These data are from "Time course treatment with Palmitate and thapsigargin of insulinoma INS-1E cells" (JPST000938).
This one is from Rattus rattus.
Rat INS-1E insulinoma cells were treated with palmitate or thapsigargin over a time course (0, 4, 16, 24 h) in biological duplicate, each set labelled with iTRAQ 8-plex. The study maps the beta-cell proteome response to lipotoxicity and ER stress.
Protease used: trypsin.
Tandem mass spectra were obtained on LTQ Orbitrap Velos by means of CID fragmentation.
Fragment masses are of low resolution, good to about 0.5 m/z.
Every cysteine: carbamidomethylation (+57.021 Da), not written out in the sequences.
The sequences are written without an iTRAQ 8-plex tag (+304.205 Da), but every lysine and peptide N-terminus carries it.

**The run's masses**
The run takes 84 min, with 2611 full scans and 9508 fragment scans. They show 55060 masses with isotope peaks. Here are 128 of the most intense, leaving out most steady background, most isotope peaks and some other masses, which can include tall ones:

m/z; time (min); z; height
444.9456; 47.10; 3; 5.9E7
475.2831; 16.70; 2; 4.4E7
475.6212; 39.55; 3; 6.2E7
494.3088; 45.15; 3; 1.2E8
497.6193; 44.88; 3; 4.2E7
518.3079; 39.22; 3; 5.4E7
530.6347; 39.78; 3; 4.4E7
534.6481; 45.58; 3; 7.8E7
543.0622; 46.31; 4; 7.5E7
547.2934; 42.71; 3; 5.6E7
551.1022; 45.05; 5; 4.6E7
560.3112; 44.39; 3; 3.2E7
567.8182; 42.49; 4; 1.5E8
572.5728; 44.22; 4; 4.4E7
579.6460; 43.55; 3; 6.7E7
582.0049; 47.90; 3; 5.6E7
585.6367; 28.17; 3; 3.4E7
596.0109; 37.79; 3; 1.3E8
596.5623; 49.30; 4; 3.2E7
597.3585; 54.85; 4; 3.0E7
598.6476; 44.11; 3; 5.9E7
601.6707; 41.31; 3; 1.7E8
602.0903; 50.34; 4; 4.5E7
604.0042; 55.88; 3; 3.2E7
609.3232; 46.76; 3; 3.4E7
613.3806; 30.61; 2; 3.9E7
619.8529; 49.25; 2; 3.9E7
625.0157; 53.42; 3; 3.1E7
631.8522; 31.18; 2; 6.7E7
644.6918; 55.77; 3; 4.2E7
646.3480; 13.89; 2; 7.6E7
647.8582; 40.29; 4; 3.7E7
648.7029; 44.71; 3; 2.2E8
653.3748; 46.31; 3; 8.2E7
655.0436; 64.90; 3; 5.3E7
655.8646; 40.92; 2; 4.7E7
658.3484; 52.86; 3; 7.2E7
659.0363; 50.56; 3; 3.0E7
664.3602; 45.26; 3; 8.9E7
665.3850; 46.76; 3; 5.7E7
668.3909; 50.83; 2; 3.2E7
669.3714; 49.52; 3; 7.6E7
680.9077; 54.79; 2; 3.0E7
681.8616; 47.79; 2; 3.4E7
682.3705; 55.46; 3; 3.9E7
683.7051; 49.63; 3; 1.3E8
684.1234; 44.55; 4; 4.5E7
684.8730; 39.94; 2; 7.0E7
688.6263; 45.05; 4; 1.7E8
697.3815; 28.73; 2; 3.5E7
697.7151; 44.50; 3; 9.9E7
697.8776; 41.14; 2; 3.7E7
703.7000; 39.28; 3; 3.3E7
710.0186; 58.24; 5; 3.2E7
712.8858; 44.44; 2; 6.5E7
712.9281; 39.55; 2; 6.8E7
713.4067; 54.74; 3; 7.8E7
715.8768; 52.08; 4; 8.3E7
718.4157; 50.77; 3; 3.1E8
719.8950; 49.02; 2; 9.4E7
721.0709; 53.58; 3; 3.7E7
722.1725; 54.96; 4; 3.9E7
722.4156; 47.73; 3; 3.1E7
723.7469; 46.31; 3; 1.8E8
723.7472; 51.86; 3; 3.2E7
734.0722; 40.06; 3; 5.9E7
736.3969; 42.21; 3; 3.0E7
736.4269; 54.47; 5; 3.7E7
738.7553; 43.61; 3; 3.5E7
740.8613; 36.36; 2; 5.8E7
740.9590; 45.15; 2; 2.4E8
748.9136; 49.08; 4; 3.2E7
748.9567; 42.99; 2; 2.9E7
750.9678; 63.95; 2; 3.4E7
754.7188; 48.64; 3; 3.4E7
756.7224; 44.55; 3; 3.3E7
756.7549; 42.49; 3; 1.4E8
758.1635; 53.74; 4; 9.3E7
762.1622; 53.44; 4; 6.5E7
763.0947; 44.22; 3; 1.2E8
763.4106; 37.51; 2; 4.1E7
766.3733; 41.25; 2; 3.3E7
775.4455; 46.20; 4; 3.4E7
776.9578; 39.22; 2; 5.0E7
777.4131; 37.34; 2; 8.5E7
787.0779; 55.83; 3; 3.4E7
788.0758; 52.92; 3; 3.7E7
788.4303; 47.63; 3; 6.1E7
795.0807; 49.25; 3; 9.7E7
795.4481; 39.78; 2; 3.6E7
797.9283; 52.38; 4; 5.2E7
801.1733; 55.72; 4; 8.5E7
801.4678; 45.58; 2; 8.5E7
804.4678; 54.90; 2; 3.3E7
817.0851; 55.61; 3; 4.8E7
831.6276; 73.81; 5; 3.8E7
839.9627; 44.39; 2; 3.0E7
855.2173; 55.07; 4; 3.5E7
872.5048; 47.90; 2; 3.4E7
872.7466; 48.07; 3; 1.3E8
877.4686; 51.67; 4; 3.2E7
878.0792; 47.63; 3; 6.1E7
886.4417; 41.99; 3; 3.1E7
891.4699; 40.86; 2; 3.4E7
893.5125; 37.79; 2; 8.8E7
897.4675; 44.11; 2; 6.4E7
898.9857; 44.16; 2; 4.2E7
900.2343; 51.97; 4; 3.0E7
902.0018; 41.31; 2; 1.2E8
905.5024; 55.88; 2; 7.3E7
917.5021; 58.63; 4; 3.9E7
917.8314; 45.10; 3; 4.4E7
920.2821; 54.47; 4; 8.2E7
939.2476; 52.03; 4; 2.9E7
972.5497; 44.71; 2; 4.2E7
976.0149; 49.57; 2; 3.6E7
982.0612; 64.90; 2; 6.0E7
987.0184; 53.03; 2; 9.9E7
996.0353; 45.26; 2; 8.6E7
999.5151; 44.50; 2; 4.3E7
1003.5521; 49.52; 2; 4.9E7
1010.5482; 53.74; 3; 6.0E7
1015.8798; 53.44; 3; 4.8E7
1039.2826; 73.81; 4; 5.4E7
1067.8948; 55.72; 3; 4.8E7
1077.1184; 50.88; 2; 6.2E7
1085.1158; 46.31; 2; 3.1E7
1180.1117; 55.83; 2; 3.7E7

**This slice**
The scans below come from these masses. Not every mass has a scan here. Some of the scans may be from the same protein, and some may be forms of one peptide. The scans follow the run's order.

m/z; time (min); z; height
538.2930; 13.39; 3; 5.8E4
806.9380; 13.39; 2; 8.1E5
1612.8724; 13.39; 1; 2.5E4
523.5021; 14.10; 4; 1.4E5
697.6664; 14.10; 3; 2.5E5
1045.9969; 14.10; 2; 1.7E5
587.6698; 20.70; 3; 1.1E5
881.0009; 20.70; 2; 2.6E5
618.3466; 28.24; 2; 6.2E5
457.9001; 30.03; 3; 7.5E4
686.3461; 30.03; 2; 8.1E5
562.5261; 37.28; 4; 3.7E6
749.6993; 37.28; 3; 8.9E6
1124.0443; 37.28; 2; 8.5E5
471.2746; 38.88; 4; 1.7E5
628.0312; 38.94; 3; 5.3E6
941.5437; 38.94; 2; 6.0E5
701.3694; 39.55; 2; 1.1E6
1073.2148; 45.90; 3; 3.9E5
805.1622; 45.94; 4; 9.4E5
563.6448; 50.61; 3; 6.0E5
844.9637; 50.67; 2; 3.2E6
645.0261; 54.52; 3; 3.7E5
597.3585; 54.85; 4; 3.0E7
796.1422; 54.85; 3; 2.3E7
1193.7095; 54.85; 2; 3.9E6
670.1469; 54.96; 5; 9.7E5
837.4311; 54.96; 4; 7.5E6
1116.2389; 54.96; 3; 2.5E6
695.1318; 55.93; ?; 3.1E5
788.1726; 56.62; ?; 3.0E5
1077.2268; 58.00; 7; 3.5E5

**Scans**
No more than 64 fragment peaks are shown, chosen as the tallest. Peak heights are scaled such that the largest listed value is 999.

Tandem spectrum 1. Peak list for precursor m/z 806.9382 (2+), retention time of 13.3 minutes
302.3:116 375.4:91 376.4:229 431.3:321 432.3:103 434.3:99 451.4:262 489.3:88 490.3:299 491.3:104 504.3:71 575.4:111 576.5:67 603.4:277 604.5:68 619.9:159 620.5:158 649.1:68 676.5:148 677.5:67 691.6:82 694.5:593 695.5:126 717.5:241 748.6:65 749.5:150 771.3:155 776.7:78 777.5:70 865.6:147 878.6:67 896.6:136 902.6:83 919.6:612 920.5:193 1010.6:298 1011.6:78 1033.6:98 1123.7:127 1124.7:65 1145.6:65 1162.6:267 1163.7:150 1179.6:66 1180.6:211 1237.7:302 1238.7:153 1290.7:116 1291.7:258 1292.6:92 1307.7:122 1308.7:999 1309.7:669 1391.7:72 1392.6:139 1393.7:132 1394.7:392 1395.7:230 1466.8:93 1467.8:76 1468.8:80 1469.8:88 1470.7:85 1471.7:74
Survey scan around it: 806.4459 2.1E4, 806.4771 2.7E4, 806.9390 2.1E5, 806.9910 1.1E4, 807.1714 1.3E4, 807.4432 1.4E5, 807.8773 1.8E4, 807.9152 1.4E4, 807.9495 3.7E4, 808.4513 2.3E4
Interpreted peaks: y1 (451.4), y3 (694.5), y5 (896.6), y6 (1010.6), y7 (1123.7), y8 (1237.7), b1 (376.4), b2 (490.3), b3 (603.4), b4 (717.5), b6 (919.6), b7 (1033.6), b8 (1162.6), y1-NH3 (434.3), y3-H2O (676.5), y5-H2O (878.6), b6-NH3 (902.6), b8-NH3 (1145.6), a3 (575.4), b2 M+1 (491.3), b3 M+1 (604.5), y3 M+1 (695.5), b6 M+1 (920.5), y6 M+1 (1011.6), y7 M+1 (1124.7), b8 M+1 (1163.7), y8 M+1 (1238.7)
Proposed sequence: ANINSDNEK, 99%

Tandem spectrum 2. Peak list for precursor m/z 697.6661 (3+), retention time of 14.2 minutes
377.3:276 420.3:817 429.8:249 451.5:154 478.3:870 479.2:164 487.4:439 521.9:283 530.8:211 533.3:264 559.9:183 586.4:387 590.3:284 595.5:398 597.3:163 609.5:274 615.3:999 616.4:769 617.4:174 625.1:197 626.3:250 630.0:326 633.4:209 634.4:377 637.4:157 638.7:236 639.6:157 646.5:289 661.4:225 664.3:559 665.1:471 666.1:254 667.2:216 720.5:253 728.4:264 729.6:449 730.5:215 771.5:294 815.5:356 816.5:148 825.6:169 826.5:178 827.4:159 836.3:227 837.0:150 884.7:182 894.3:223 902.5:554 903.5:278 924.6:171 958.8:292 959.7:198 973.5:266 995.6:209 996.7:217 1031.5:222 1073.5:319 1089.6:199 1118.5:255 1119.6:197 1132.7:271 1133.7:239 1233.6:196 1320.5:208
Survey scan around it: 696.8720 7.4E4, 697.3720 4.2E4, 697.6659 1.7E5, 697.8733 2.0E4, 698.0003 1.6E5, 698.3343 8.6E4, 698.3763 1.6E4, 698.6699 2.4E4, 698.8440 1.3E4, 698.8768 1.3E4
Interpreted peaks: y3 (377.3), y4 (478.3), y5 (615.3), y6 (728.4), y7 (815.5), y8 (902.5), y9 (1031.5), y10 (1118.5), y10(2+) (559.9), y11 (1233.6), y12 (1320.5), y13(2+) (729.6), b1 (420.3), b2 (533.3), b3 (634.4), b4 (771.5), b5(2+) (429.8), b6 (973.5), b6(2+) (487.4), b7(2+) (530.8), b8(2+) (595.5), y13-H2O(2+) (720.5), b8-H2O(2+) (586.4), b9-H2O(2+) (630.0), y4 M+1 (479.2), y7 M+1 (816.5), y8 M+1 (903.5), y10 M+1 (1119.6)
Proposed sequence: DLTHSDSESSLHTSDR, 99%

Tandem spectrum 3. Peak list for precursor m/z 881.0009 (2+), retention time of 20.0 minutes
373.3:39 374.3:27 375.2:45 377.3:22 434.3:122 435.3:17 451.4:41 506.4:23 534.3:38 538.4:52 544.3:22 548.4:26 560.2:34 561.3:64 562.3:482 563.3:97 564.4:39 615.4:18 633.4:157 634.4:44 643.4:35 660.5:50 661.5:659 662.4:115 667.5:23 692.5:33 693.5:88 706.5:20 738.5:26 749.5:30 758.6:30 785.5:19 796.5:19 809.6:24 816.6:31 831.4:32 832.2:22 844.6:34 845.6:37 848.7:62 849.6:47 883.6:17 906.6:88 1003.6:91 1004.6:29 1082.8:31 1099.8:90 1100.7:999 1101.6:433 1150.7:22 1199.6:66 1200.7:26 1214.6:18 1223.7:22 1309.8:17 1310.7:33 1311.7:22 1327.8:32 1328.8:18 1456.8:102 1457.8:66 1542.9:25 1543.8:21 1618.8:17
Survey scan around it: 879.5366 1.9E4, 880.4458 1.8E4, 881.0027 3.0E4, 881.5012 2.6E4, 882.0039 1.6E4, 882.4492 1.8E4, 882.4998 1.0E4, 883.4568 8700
Interpreted peaks: y1 (451.4), y2 (538.4), y3 (667.5), y4 (738.5), y5 (809.6), y6 (906.6), y7 (1003.6), y8 (1100.7), y10 (1327.8), b1 (434.3), b2 (562.3), b3 (661.5), b9 (1223.7), y8-H2O (1082.8), y10-H2O (1309.8), b2-H2O (544.3), b3-H2O (643.4), a2 (534.3), a3 (633.4), b1 M+1 (435.3), b2 M+1 (563.3), b3 M+1 (662.4), y7 M+1 (1004.6), y8 M+1 (1101.6), y10 M+1 (1328.8)
Proposed sequence: EQVPPPAAESK, 99%

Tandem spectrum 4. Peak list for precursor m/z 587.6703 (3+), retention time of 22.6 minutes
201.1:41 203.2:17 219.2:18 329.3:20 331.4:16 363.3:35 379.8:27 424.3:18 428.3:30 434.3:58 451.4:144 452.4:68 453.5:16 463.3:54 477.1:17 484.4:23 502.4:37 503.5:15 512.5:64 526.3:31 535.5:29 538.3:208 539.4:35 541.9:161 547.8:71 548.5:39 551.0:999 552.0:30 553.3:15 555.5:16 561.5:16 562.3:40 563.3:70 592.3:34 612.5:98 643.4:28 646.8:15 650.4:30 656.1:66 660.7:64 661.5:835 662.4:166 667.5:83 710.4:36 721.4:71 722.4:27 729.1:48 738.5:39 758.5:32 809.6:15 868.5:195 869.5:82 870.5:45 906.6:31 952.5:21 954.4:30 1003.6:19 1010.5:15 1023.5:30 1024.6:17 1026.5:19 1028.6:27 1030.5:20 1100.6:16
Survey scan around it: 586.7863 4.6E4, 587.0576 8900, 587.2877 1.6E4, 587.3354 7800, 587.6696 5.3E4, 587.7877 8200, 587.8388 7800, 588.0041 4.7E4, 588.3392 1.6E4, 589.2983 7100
Same neutral mass as scan 3, at another charge, but 3 min later. Recurring here: that scan's b3, y1, y2, y3, y4, y5, y6 and y7.
Interpreted peaks: y1 (451.4), y2 (538.3), y3 (667.5), y4 (738.5), y5 (809.6), y6 (906.6), y7 (1003.6), y7(2+) (502.4), y8(2+) (551.0), b2 (562.3), b3 (661.5), b4 (758.5), b5(2+) (428.3), b6 (952.5), b7 (1023.5), b7(2+) (512.5), b8(2+) (547.8), b9(2+) (612.5), y3-NH3 (650.4), y8-H2O(2+) (541.9), b3-H2O (643.4), y2 M+1 (539.4), b3 M+1 (662.4), b7 M+1 (1024.6)
Proposed sequence: EQVPPPAAESK, 99%

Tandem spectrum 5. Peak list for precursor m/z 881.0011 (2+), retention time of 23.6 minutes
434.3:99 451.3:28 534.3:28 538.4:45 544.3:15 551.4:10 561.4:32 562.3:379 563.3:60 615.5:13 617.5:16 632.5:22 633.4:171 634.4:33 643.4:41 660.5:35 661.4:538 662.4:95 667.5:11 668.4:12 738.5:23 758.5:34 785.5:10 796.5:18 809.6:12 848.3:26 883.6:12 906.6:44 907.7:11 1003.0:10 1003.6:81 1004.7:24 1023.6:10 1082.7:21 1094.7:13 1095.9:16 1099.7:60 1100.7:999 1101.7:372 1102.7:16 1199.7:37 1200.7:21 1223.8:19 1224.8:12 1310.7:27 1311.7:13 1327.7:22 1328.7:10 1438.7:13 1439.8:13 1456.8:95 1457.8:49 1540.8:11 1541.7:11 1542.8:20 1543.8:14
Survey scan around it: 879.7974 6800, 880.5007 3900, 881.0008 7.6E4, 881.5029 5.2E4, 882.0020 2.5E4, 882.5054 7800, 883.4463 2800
The same precursor as scan 3, but 4 min later. Shared peaks include scan 3's y1, y2, y3, y4, y6, y7, y8 and y10.
Interpreted peaks: y1 (451.3), y2 (538.4), y3 (667.5), y4 (738.5), y6 (906.6), y7 (1003.6), y8 (1100.7), y9 (1199.7), y10 (1327.7), b1 (434.3), b2 (562.3), b3 (661.4), b4 (758.5), b7 (1023.6), b8 (1094.7), b10 (1310.7), y8-H2O (1082.7), b3-H2O (643.4), a2 (534.3), a3 (633.4), b2 M+1 (563.3), b3 M+1 (662.4), y6 M+1 (907.7), y7 M+1 (1004.7), y8 M+1 (1101.7), y9 M+1 (1200.7), b10 M+1 (1311.7), y10 M+1 (1328.7)
Proposed sequence: EQVPPPAAESK, 99%

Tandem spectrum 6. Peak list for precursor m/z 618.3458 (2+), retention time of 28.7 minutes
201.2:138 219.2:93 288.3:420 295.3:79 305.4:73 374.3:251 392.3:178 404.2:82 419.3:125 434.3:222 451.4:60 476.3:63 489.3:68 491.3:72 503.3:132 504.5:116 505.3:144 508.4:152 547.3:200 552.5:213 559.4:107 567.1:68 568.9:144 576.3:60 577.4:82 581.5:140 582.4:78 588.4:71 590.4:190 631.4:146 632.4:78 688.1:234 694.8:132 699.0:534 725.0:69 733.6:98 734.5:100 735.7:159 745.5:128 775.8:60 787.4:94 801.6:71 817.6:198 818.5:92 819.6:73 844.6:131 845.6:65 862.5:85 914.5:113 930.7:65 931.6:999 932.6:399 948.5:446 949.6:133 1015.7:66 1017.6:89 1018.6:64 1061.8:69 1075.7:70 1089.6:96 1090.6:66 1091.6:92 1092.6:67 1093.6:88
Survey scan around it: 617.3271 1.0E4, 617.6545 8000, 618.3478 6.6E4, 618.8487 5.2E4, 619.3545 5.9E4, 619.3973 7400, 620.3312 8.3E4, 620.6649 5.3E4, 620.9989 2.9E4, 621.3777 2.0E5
Interpreted peaks: y3 (374.3), y4 (503.3), y6 (745.5), y7 (844.6), b1 (392.3), b2 (491.3), b4 (733.6), b5 (862.5), b7 (1061.8), a3 (576.3)
Proposed sequence: SVLEEAQR, 90%

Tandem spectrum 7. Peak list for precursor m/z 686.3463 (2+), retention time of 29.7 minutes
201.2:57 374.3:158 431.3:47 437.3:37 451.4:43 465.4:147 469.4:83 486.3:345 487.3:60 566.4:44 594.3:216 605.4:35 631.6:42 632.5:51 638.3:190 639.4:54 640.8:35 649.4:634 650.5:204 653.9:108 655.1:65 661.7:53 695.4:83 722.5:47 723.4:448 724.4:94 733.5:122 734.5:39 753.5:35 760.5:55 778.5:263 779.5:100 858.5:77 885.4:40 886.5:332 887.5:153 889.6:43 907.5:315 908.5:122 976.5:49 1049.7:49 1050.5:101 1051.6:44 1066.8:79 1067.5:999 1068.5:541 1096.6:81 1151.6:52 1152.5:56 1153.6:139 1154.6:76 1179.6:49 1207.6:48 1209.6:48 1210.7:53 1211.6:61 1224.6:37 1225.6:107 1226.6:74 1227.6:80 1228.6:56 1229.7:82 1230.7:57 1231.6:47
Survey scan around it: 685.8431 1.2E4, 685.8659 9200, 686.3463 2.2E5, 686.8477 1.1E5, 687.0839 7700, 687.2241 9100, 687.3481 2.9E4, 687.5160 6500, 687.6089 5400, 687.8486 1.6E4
Interpreted peaks: y4 (486.3), y5 (649.4), y6 (778.5), y7 (907.5), b1 (465.4), b2 (594.3), b3 (723.4), b4 (886.5), b6 (1096.6), y4-NH3 (469.4), y5-H2O (631.6), y5-NH3 (632.5), y6-H2O (760.5), y7-H2O (889.6), b7-H2O (1179.6), a1 (437.3), a2 (566.4), a3 (695.4), a4 (858.5), y4 M+1 (487.3), y5 M+1 (650.5), b3 M+1 (724.4), y6 M+1 (779.5), b4 M+1 (887.5), y7 M+1 (908.5)
Proposed sequence: CEEYPLTR, 99%

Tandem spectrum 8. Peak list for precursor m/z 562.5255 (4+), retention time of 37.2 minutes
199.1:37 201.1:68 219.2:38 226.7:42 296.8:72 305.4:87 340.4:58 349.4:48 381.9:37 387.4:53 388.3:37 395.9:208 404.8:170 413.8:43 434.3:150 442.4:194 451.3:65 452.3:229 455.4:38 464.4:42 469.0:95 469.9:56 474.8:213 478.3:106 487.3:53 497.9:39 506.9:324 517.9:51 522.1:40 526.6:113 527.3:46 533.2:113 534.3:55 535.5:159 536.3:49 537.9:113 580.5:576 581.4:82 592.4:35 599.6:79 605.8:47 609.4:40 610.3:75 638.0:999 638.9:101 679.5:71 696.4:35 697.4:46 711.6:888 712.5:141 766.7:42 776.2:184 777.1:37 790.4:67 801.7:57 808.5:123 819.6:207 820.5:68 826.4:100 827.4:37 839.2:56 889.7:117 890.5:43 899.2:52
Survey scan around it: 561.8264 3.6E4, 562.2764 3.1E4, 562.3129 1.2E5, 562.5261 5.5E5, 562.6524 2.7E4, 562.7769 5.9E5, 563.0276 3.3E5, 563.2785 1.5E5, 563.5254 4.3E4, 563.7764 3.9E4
Interpreted peaks: y4(2+) (442.4), y5(2+) (506.9), y6(2+) (580.5), y7(2+) (638.0), y8(2+) (711.6), y8(3+) (474.8), y9(2+) (776.2), y10(2+) (819.6), b1 (452.3), b3 (610.3), b4 (697.4), b5 (826.4), b3-H2O (592.4), b5-H2O (808.5), b6-H2O(2+) (478.3), b5 M+1 (827.4)
Proposed sequence: M[Oxidation]TGSEFDFEEM[Oxidation]KR, 99%

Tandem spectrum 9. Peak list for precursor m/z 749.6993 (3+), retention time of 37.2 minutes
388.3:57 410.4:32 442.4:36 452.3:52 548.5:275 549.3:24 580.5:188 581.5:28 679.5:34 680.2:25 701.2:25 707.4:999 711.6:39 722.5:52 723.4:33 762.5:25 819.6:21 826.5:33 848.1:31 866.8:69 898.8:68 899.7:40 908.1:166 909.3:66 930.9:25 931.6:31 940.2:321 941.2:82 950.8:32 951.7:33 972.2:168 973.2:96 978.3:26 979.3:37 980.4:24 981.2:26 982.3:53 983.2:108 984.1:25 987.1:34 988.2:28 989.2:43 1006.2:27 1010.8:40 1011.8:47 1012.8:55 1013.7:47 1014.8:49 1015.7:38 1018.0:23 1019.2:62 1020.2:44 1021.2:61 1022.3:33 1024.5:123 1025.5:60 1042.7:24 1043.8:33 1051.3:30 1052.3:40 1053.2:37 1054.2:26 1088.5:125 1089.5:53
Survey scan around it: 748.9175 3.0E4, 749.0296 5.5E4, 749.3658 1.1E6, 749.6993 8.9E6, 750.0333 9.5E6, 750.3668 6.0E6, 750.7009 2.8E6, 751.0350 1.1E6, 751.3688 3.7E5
Same neutral mass as scan 8, in a different charge state and at about the same time. The peaks in common include scan 8's b1, b5 and y6(2+).
Interpreted peaks: y6(2+) (580.5), b1 (452.3), b5 (826.5), b7 (1088.5), b7 M+1 (1089.5)
Proposed sequence: M[Oxidation]TGSEFDFEEM[Oxidation]KR, 90%

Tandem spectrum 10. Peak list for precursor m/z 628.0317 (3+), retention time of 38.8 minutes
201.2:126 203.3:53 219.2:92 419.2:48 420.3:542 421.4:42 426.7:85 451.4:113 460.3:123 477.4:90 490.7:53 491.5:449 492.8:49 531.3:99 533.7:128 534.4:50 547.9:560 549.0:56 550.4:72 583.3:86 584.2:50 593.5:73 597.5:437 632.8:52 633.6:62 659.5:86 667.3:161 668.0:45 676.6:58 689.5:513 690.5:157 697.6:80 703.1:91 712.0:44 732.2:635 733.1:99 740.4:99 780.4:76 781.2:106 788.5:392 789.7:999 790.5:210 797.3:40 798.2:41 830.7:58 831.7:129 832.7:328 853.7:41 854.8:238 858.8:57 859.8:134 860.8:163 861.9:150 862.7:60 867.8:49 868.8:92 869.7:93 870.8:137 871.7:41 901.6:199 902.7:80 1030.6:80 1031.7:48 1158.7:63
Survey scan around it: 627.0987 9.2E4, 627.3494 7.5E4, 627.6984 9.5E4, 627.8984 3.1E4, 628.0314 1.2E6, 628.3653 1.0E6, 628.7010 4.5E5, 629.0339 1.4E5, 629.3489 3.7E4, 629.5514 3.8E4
Interpreted peaks: y4 (460.3), y5 (531.3), y7 (689.5), y8 (788.5), y9 (901.6), y9(2+) (451.4), y10 (1030.6), y11(2+) (732.2), b1 (420.3), b3(2+) (491.5), b4(2+) (547.9), b5(2+) (597.5), b7(2+) (676.6), b8(2+) (712.0), b9(2+) (740.4), b10(2+) (797.3), b11(2+) (854.8), b8-H2O(2+) (703.1), b1 M+1 (421.4), y7 M+1 (690.5), y9 M+1 (902.7), y10 M+1 (1031.7)
Proposed sequence: DKELVASAGLDR, 99%

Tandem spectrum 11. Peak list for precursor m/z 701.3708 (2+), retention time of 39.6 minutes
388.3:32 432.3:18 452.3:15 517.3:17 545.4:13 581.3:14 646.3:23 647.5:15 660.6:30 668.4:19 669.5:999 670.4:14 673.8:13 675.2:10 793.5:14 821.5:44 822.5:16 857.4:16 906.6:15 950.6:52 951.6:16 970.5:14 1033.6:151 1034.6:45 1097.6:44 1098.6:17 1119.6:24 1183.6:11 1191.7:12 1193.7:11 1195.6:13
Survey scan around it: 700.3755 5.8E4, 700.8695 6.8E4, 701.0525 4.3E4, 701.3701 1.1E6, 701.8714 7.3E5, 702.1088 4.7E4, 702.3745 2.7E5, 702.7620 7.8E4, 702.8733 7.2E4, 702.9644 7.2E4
Interpreted peaks: y7 (821.5), y8 (950.6), b5 (970.5), y7 M+1 (822.5), y8 M+1 (951.6)
Proposed sequence: M[Oxidation]EEFIGTVR, 90%

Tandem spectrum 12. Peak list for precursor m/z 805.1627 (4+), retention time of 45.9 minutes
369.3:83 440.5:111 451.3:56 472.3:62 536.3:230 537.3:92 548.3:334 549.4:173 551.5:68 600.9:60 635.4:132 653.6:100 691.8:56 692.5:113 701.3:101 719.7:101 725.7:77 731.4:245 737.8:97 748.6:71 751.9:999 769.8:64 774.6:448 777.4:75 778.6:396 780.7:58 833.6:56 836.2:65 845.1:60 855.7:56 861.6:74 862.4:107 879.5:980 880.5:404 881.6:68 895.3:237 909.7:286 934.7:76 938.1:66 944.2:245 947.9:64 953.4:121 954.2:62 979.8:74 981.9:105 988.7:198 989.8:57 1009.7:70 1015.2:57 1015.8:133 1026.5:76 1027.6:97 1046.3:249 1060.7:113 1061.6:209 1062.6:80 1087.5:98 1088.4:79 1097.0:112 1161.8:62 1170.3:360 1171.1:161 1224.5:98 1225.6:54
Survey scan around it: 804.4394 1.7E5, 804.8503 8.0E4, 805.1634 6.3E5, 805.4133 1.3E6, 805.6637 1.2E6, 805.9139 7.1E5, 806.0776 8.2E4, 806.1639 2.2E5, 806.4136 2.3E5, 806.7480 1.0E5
Interpreted peaks: y4 (536.3), y5 (635.4), y7 (879.5), y7(2+) (440.5), y8 (1026.5), b1(2+) (369.3), b5(2+) (551.5), b12(2+) (845.1), b13(2+) (909.7), b14(2+) (953.4), b16(2+) (1046.3), b17(2+) (1097.0), b18(2+) (1170.3), y7-H2O (861.6), y7-NH3 (862.4), y10-H2O (1224.5), b14-H2O(2+) (944.2), y12(2+) or b9(2+) (701.3), b4 or b15(2+) (988.7), y4 M+1 (537.3)
Proposed sequence: KGPPLGGGEGETESADTM[Oxidation]PFVM[Oxidation]LTR, 99%

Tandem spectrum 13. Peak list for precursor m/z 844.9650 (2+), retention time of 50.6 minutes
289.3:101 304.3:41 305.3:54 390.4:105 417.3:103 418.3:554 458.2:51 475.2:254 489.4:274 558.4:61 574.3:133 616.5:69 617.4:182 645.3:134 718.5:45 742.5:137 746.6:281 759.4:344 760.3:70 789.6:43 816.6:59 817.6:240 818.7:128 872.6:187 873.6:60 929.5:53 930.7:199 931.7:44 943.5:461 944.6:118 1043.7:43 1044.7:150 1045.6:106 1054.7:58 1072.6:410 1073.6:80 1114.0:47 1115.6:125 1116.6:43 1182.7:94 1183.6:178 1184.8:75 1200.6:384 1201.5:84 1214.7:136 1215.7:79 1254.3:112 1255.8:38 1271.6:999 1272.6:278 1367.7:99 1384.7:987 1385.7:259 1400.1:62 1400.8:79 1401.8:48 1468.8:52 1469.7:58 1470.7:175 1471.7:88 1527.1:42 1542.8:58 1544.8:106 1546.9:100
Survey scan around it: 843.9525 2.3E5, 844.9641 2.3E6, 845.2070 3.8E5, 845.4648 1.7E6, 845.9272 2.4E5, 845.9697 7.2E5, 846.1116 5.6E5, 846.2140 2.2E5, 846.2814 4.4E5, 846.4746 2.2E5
Interpreted peaks: y3 (289.3), y5 (475.2), y6 (574.3), y7 (645.3), y8 (759.4), y9 (872.6), y10 (943.5), y11 (1072.6), y12 (1200.6), y13 (1271.6), b2 (489.4), b3 (617.4), b4 (746.6), b5 (817.6), b6 (930.7), b7 (1044.7), b8 (1115.6), b9 (1214.7), b11 (1400.8), y5-NH3 (458.2), y8-NH3 (742.5), y11-H2O (1054.7), y12-NH3 (1183.6), a1 (390.4), a4 (718.5), a5 (789.6), b1 or y4 (418.3), y8 M+1 (760.3), b5 M+1 (818.7), y9 M+1 (873.6), b6 M+1 (931.7), y10 M+1 (944.6), b7 M+1 (1045.6), y11 M+1 (1073.6), b8 M+1 (1116.6), y12 M+1 (1201.5), b9 M+1 (1215.7), y13 M+1 (1272.6), b11 M+1 (1401.8)
Proposed sequence: LAQEAINAVGEGGR, 99%

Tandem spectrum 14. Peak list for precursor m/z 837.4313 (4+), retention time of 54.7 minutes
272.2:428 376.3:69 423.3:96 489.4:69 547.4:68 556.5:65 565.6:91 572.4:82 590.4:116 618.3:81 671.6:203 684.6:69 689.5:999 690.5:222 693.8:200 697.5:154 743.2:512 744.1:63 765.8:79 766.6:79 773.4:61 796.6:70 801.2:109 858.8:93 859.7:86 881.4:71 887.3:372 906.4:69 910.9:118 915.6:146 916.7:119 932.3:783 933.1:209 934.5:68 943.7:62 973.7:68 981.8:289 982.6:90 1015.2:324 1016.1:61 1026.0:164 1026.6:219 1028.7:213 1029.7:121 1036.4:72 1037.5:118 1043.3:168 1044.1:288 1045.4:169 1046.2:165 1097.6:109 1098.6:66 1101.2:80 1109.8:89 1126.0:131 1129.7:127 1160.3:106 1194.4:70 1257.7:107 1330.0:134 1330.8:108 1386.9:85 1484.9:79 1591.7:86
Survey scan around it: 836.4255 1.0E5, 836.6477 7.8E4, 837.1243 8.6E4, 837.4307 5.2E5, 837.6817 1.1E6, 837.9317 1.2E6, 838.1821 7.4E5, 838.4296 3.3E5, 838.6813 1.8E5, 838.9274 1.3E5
Interpreted peaks: y2 (272.2), y4 (547.4), y5 (618.3), y9 (1097.6), y11(2+) (801.2), y12(2+) (858.8), y13(2+) (932.3), y14(2+) (981.8), y15(2+) (1045.4), y15(3+) (697.5), y16(2+) (1109.8), y17(2+) (1160.3), b1 (376.3), b2 (489.4), b3 (590.4), b6 (915.6), b7 (1028.7), b8 (1129.7), b8(2+) (565.6), b9 (1257.7), b11 (1484.9), b11(2+) (743.2), b15(2+) (1126.0), b3-H2O (572.4), b4-H2O (671.6), b4 or y6 (689.5), b18(2+) or y20(2+) (1330.0), b7 M+1 (1029.7), y9 M+1 (1098.6)
Proposed sequence: ALTVPELTQQVFDAKNM[Oxidation]M[Oxidation]AACDPR, 99%

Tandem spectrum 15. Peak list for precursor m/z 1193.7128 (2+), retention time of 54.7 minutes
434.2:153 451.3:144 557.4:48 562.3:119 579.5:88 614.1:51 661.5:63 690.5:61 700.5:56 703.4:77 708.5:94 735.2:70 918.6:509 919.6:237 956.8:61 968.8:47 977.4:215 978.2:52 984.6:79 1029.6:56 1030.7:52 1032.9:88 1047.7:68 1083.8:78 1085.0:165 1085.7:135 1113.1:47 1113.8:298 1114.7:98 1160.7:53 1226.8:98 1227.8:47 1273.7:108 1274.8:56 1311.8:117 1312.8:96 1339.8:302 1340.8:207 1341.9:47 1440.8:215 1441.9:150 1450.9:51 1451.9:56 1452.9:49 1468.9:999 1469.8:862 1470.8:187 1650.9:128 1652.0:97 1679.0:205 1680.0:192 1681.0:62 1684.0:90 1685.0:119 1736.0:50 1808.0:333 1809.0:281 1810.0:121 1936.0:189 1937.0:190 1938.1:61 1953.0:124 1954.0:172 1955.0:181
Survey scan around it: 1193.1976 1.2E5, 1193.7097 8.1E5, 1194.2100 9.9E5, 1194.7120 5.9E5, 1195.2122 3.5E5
Interpreted peaks: y1 (451.3), y2 (579.5), y3 (708.5), y5 (918.6), y6 (1047.7), y7 (1160.7), y8 (1273.7), y12 (1684.0), y14(2+) (977.4), b1 (434.2), b3 (703.4), b6 (984.6), b7 (1113.8), b7(2+) (557.4), b8 (1226.8), b9 (1339.8), b10 (1468.9), b12 (1679.0), b13 (1808.0), b14 (1936.0), y2-NH3 (562.3), y3-H2O (690.5), y6-H2O (1029.6), b10-H2O (1450.9), b10-NH3 (1451.9), a7 (1085.7), a10 (1440.8), y5 M+1 (919.6), b7 M+1 (1114.7), b8 M+1 (1227.8), y8 M+1 (1274.8), b9 M+1 (1340.8), b10-NH3 M+1 (1452.9), b10 M+1 (1469.8), b12 M+1 (1680.0), b13 M+1 (1809.0), b14 M+1 (1937.0)
Proposed sequence: EIRPALELLEPIEQK, 99%

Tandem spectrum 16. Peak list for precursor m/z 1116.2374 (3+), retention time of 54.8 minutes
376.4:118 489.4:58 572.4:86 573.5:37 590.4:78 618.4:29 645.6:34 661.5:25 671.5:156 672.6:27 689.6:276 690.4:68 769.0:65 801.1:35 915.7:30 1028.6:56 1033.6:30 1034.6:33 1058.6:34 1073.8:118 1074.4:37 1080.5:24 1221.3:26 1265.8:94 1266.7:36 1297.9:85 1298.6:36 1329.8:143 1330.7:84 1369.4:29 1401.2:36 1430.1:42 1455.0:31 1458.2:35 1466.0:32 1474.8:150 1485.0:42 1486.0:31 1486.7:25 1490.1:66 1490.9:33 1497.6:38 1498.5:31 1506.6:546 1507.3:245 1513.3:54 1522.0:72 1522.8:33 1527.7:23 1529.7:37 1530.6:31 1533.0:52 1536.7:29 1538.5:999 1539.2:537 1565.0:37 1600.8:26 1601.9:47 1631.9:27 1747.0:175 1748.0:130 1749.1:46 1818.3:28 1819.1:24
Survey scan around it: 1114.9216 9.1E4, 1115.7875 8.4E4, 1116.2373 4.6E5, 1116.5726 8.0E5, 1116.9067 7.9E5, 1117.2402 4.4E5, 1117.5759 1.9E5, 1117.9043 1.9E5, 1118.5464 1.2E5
The same neutral mass as scan 14, at another charge and at about the same time. The peaks in common include scan 14's b1, b2, b3, b6, b7, b11, y5 and y11(2+).
Interpreted peaks: y5 (618.4), y10 (1529.7), y11 (1600.8), y11(2+) (801.1), y22(2+) (1430.1), b1 (376.4), b2 (489.4), b3 (590.4), b4 (689.6), b6 (915.7), b7 (1028.6), b11 (1485.0), b12 (1631.9), b13 (1747.0), b22(2+) (1538.5), y9-NH3 (1080.5), b3-H2O (572.4), a4 (661.5), b4-H2O or y6-H2O (671.5), y20(2+) or b18(2+) (1329.8), b3-H2O M+1 (573.5), b4 M+1 (690.4), b11 M+1 (1486.0), y10 M+1 (1530.6), b13 M+1 (1748.0)
Proposed sequence: ALTVPELTQQVFDAKNM[Oxidation]M[Oxidation]AACDPR, 99%

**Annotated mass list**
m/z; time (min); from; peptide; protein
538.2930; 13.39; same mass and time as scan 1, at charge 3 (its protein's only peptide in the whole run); ANINSDNEK; Dhx36 (rests on one peptide)
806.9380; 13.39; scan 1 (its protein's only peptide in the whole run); ANINSDNEK; Dhx36 (rests on one peptide)
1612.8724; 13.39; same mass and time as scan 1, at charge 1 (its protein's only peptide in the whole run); ANINSDNEK; Dhx36 (rests on one peptide)
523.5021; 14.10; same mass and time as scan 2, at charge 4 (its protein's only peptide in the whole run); DLTHSDSESSLHTSDR; Stim1 (rests on one peptide)
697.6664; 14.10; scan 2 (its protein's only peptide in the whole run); DLTHSDSESSLHTSDR; Stim1 (rests on one peptide)
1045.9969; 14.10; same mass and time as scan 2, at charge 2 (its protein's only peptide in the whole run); DLTHSDSESSLHTSDR; Stim1 (rests on one peptide)
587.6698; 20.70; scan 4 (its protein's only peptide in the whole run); EQVPPPAAESK; Tmem214 (rests on one peptide)
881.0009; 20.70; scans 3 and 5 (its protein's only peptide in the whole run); EQVPPPAAESK; Tmem214 (rests on one peptide)
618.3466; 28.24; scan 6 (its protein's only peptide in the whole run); SVLEEAQR; Osbpl5 (rests on one peptide)
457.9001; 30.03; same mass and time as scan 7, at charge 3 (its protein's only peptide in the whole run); CEEYPLTR; Nup205 (rests on one peptide)
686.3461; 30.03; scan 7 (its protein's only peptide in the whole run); CEEYPLTR; Nup205 (rests on one peptide)
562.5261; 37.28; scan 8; M[Oxidation]TGSEFDFEEM[Oxidation]KR; Gdi2
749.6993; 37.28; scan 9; M[Oxidation]TGSEFDFEEM[Oxidation]KR; Gdi2
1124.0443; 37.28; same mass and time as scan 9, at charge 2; M[Oxidation]TGSEFDFEEM[Oxidation]KR; Gdi2
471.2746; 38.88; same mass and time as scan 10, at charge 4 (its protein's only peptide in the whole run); DKELVASAGLDR; Wdr48 (rests on one peptide)
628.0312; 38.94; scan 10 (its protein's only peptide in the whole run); DKELVASAGLDR; Wdr48 (rests on one peptide)
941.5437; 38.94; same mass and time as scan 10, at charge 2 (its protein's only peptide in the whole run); DKELVASAGLDR; Wdr48 (rests on one peptide)
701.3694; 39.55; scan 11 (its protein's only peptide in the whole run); M[Oxidation]EEFIGTVR; Sos1 (rests on one peptide)
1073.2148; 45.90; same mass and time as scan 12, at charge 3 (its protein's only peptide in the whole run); KGPPLGGGEGETESADTM[Oxidation]PFVM[Oxidation]LTR; Upf2 (rests on one peptide)
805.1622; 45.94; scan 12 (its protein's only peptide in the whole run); KGPPLGGGEGETESADTM[Oxidation]PFVM[Oxidation]LTR; Upf2 (rests on one peptide)
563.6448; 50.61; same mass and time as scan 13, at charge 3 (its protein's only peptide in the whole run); LAQEAINAVGEGGR; EEF1A lysine methyltransferase 1 (A6KHC3) (rests on one peptide)
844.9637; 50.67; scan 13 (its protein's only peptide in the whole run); LAQEAINAVGEGGR; EEF1A lysine methyltransferase 1 (A6KHC3) (rests on one peptide)
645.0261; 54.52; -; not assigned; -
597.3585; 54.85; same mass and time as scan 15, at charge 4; EIRPALELLEPIEQK; Gdi2
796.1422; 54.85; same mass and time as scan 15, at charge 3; EIRPALELLEPIEQK; Gdi2
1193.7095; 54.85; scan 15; EIRPALELLEPIEQK; Gdi2
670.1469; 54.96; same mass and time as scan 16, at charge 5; ALTVPELTQQVFDAKNM[Oxidation]M[Oxidation]AACDPR; Tubb5
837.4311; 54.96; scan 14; ALTVPELTQQVFDAKNM[Oxidation]M[Oxidation]AACDPR; Tubb5
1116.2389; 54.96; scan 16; ALTVPELTQQVFDAKNM[Oxidation]M[Oxidation]AACDPR; Tubb5
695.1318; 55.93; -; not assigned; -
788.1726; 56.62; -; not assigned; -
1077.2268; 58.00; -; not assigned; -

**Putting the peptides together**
- Scans 8, 9 and 15: 2 peptides of Rab GDP dissociation inhibitor beta (Gdi2, P50399, Rattus norvegicus). These scans cover residues 365-379 and 424-436 of its 445 residues.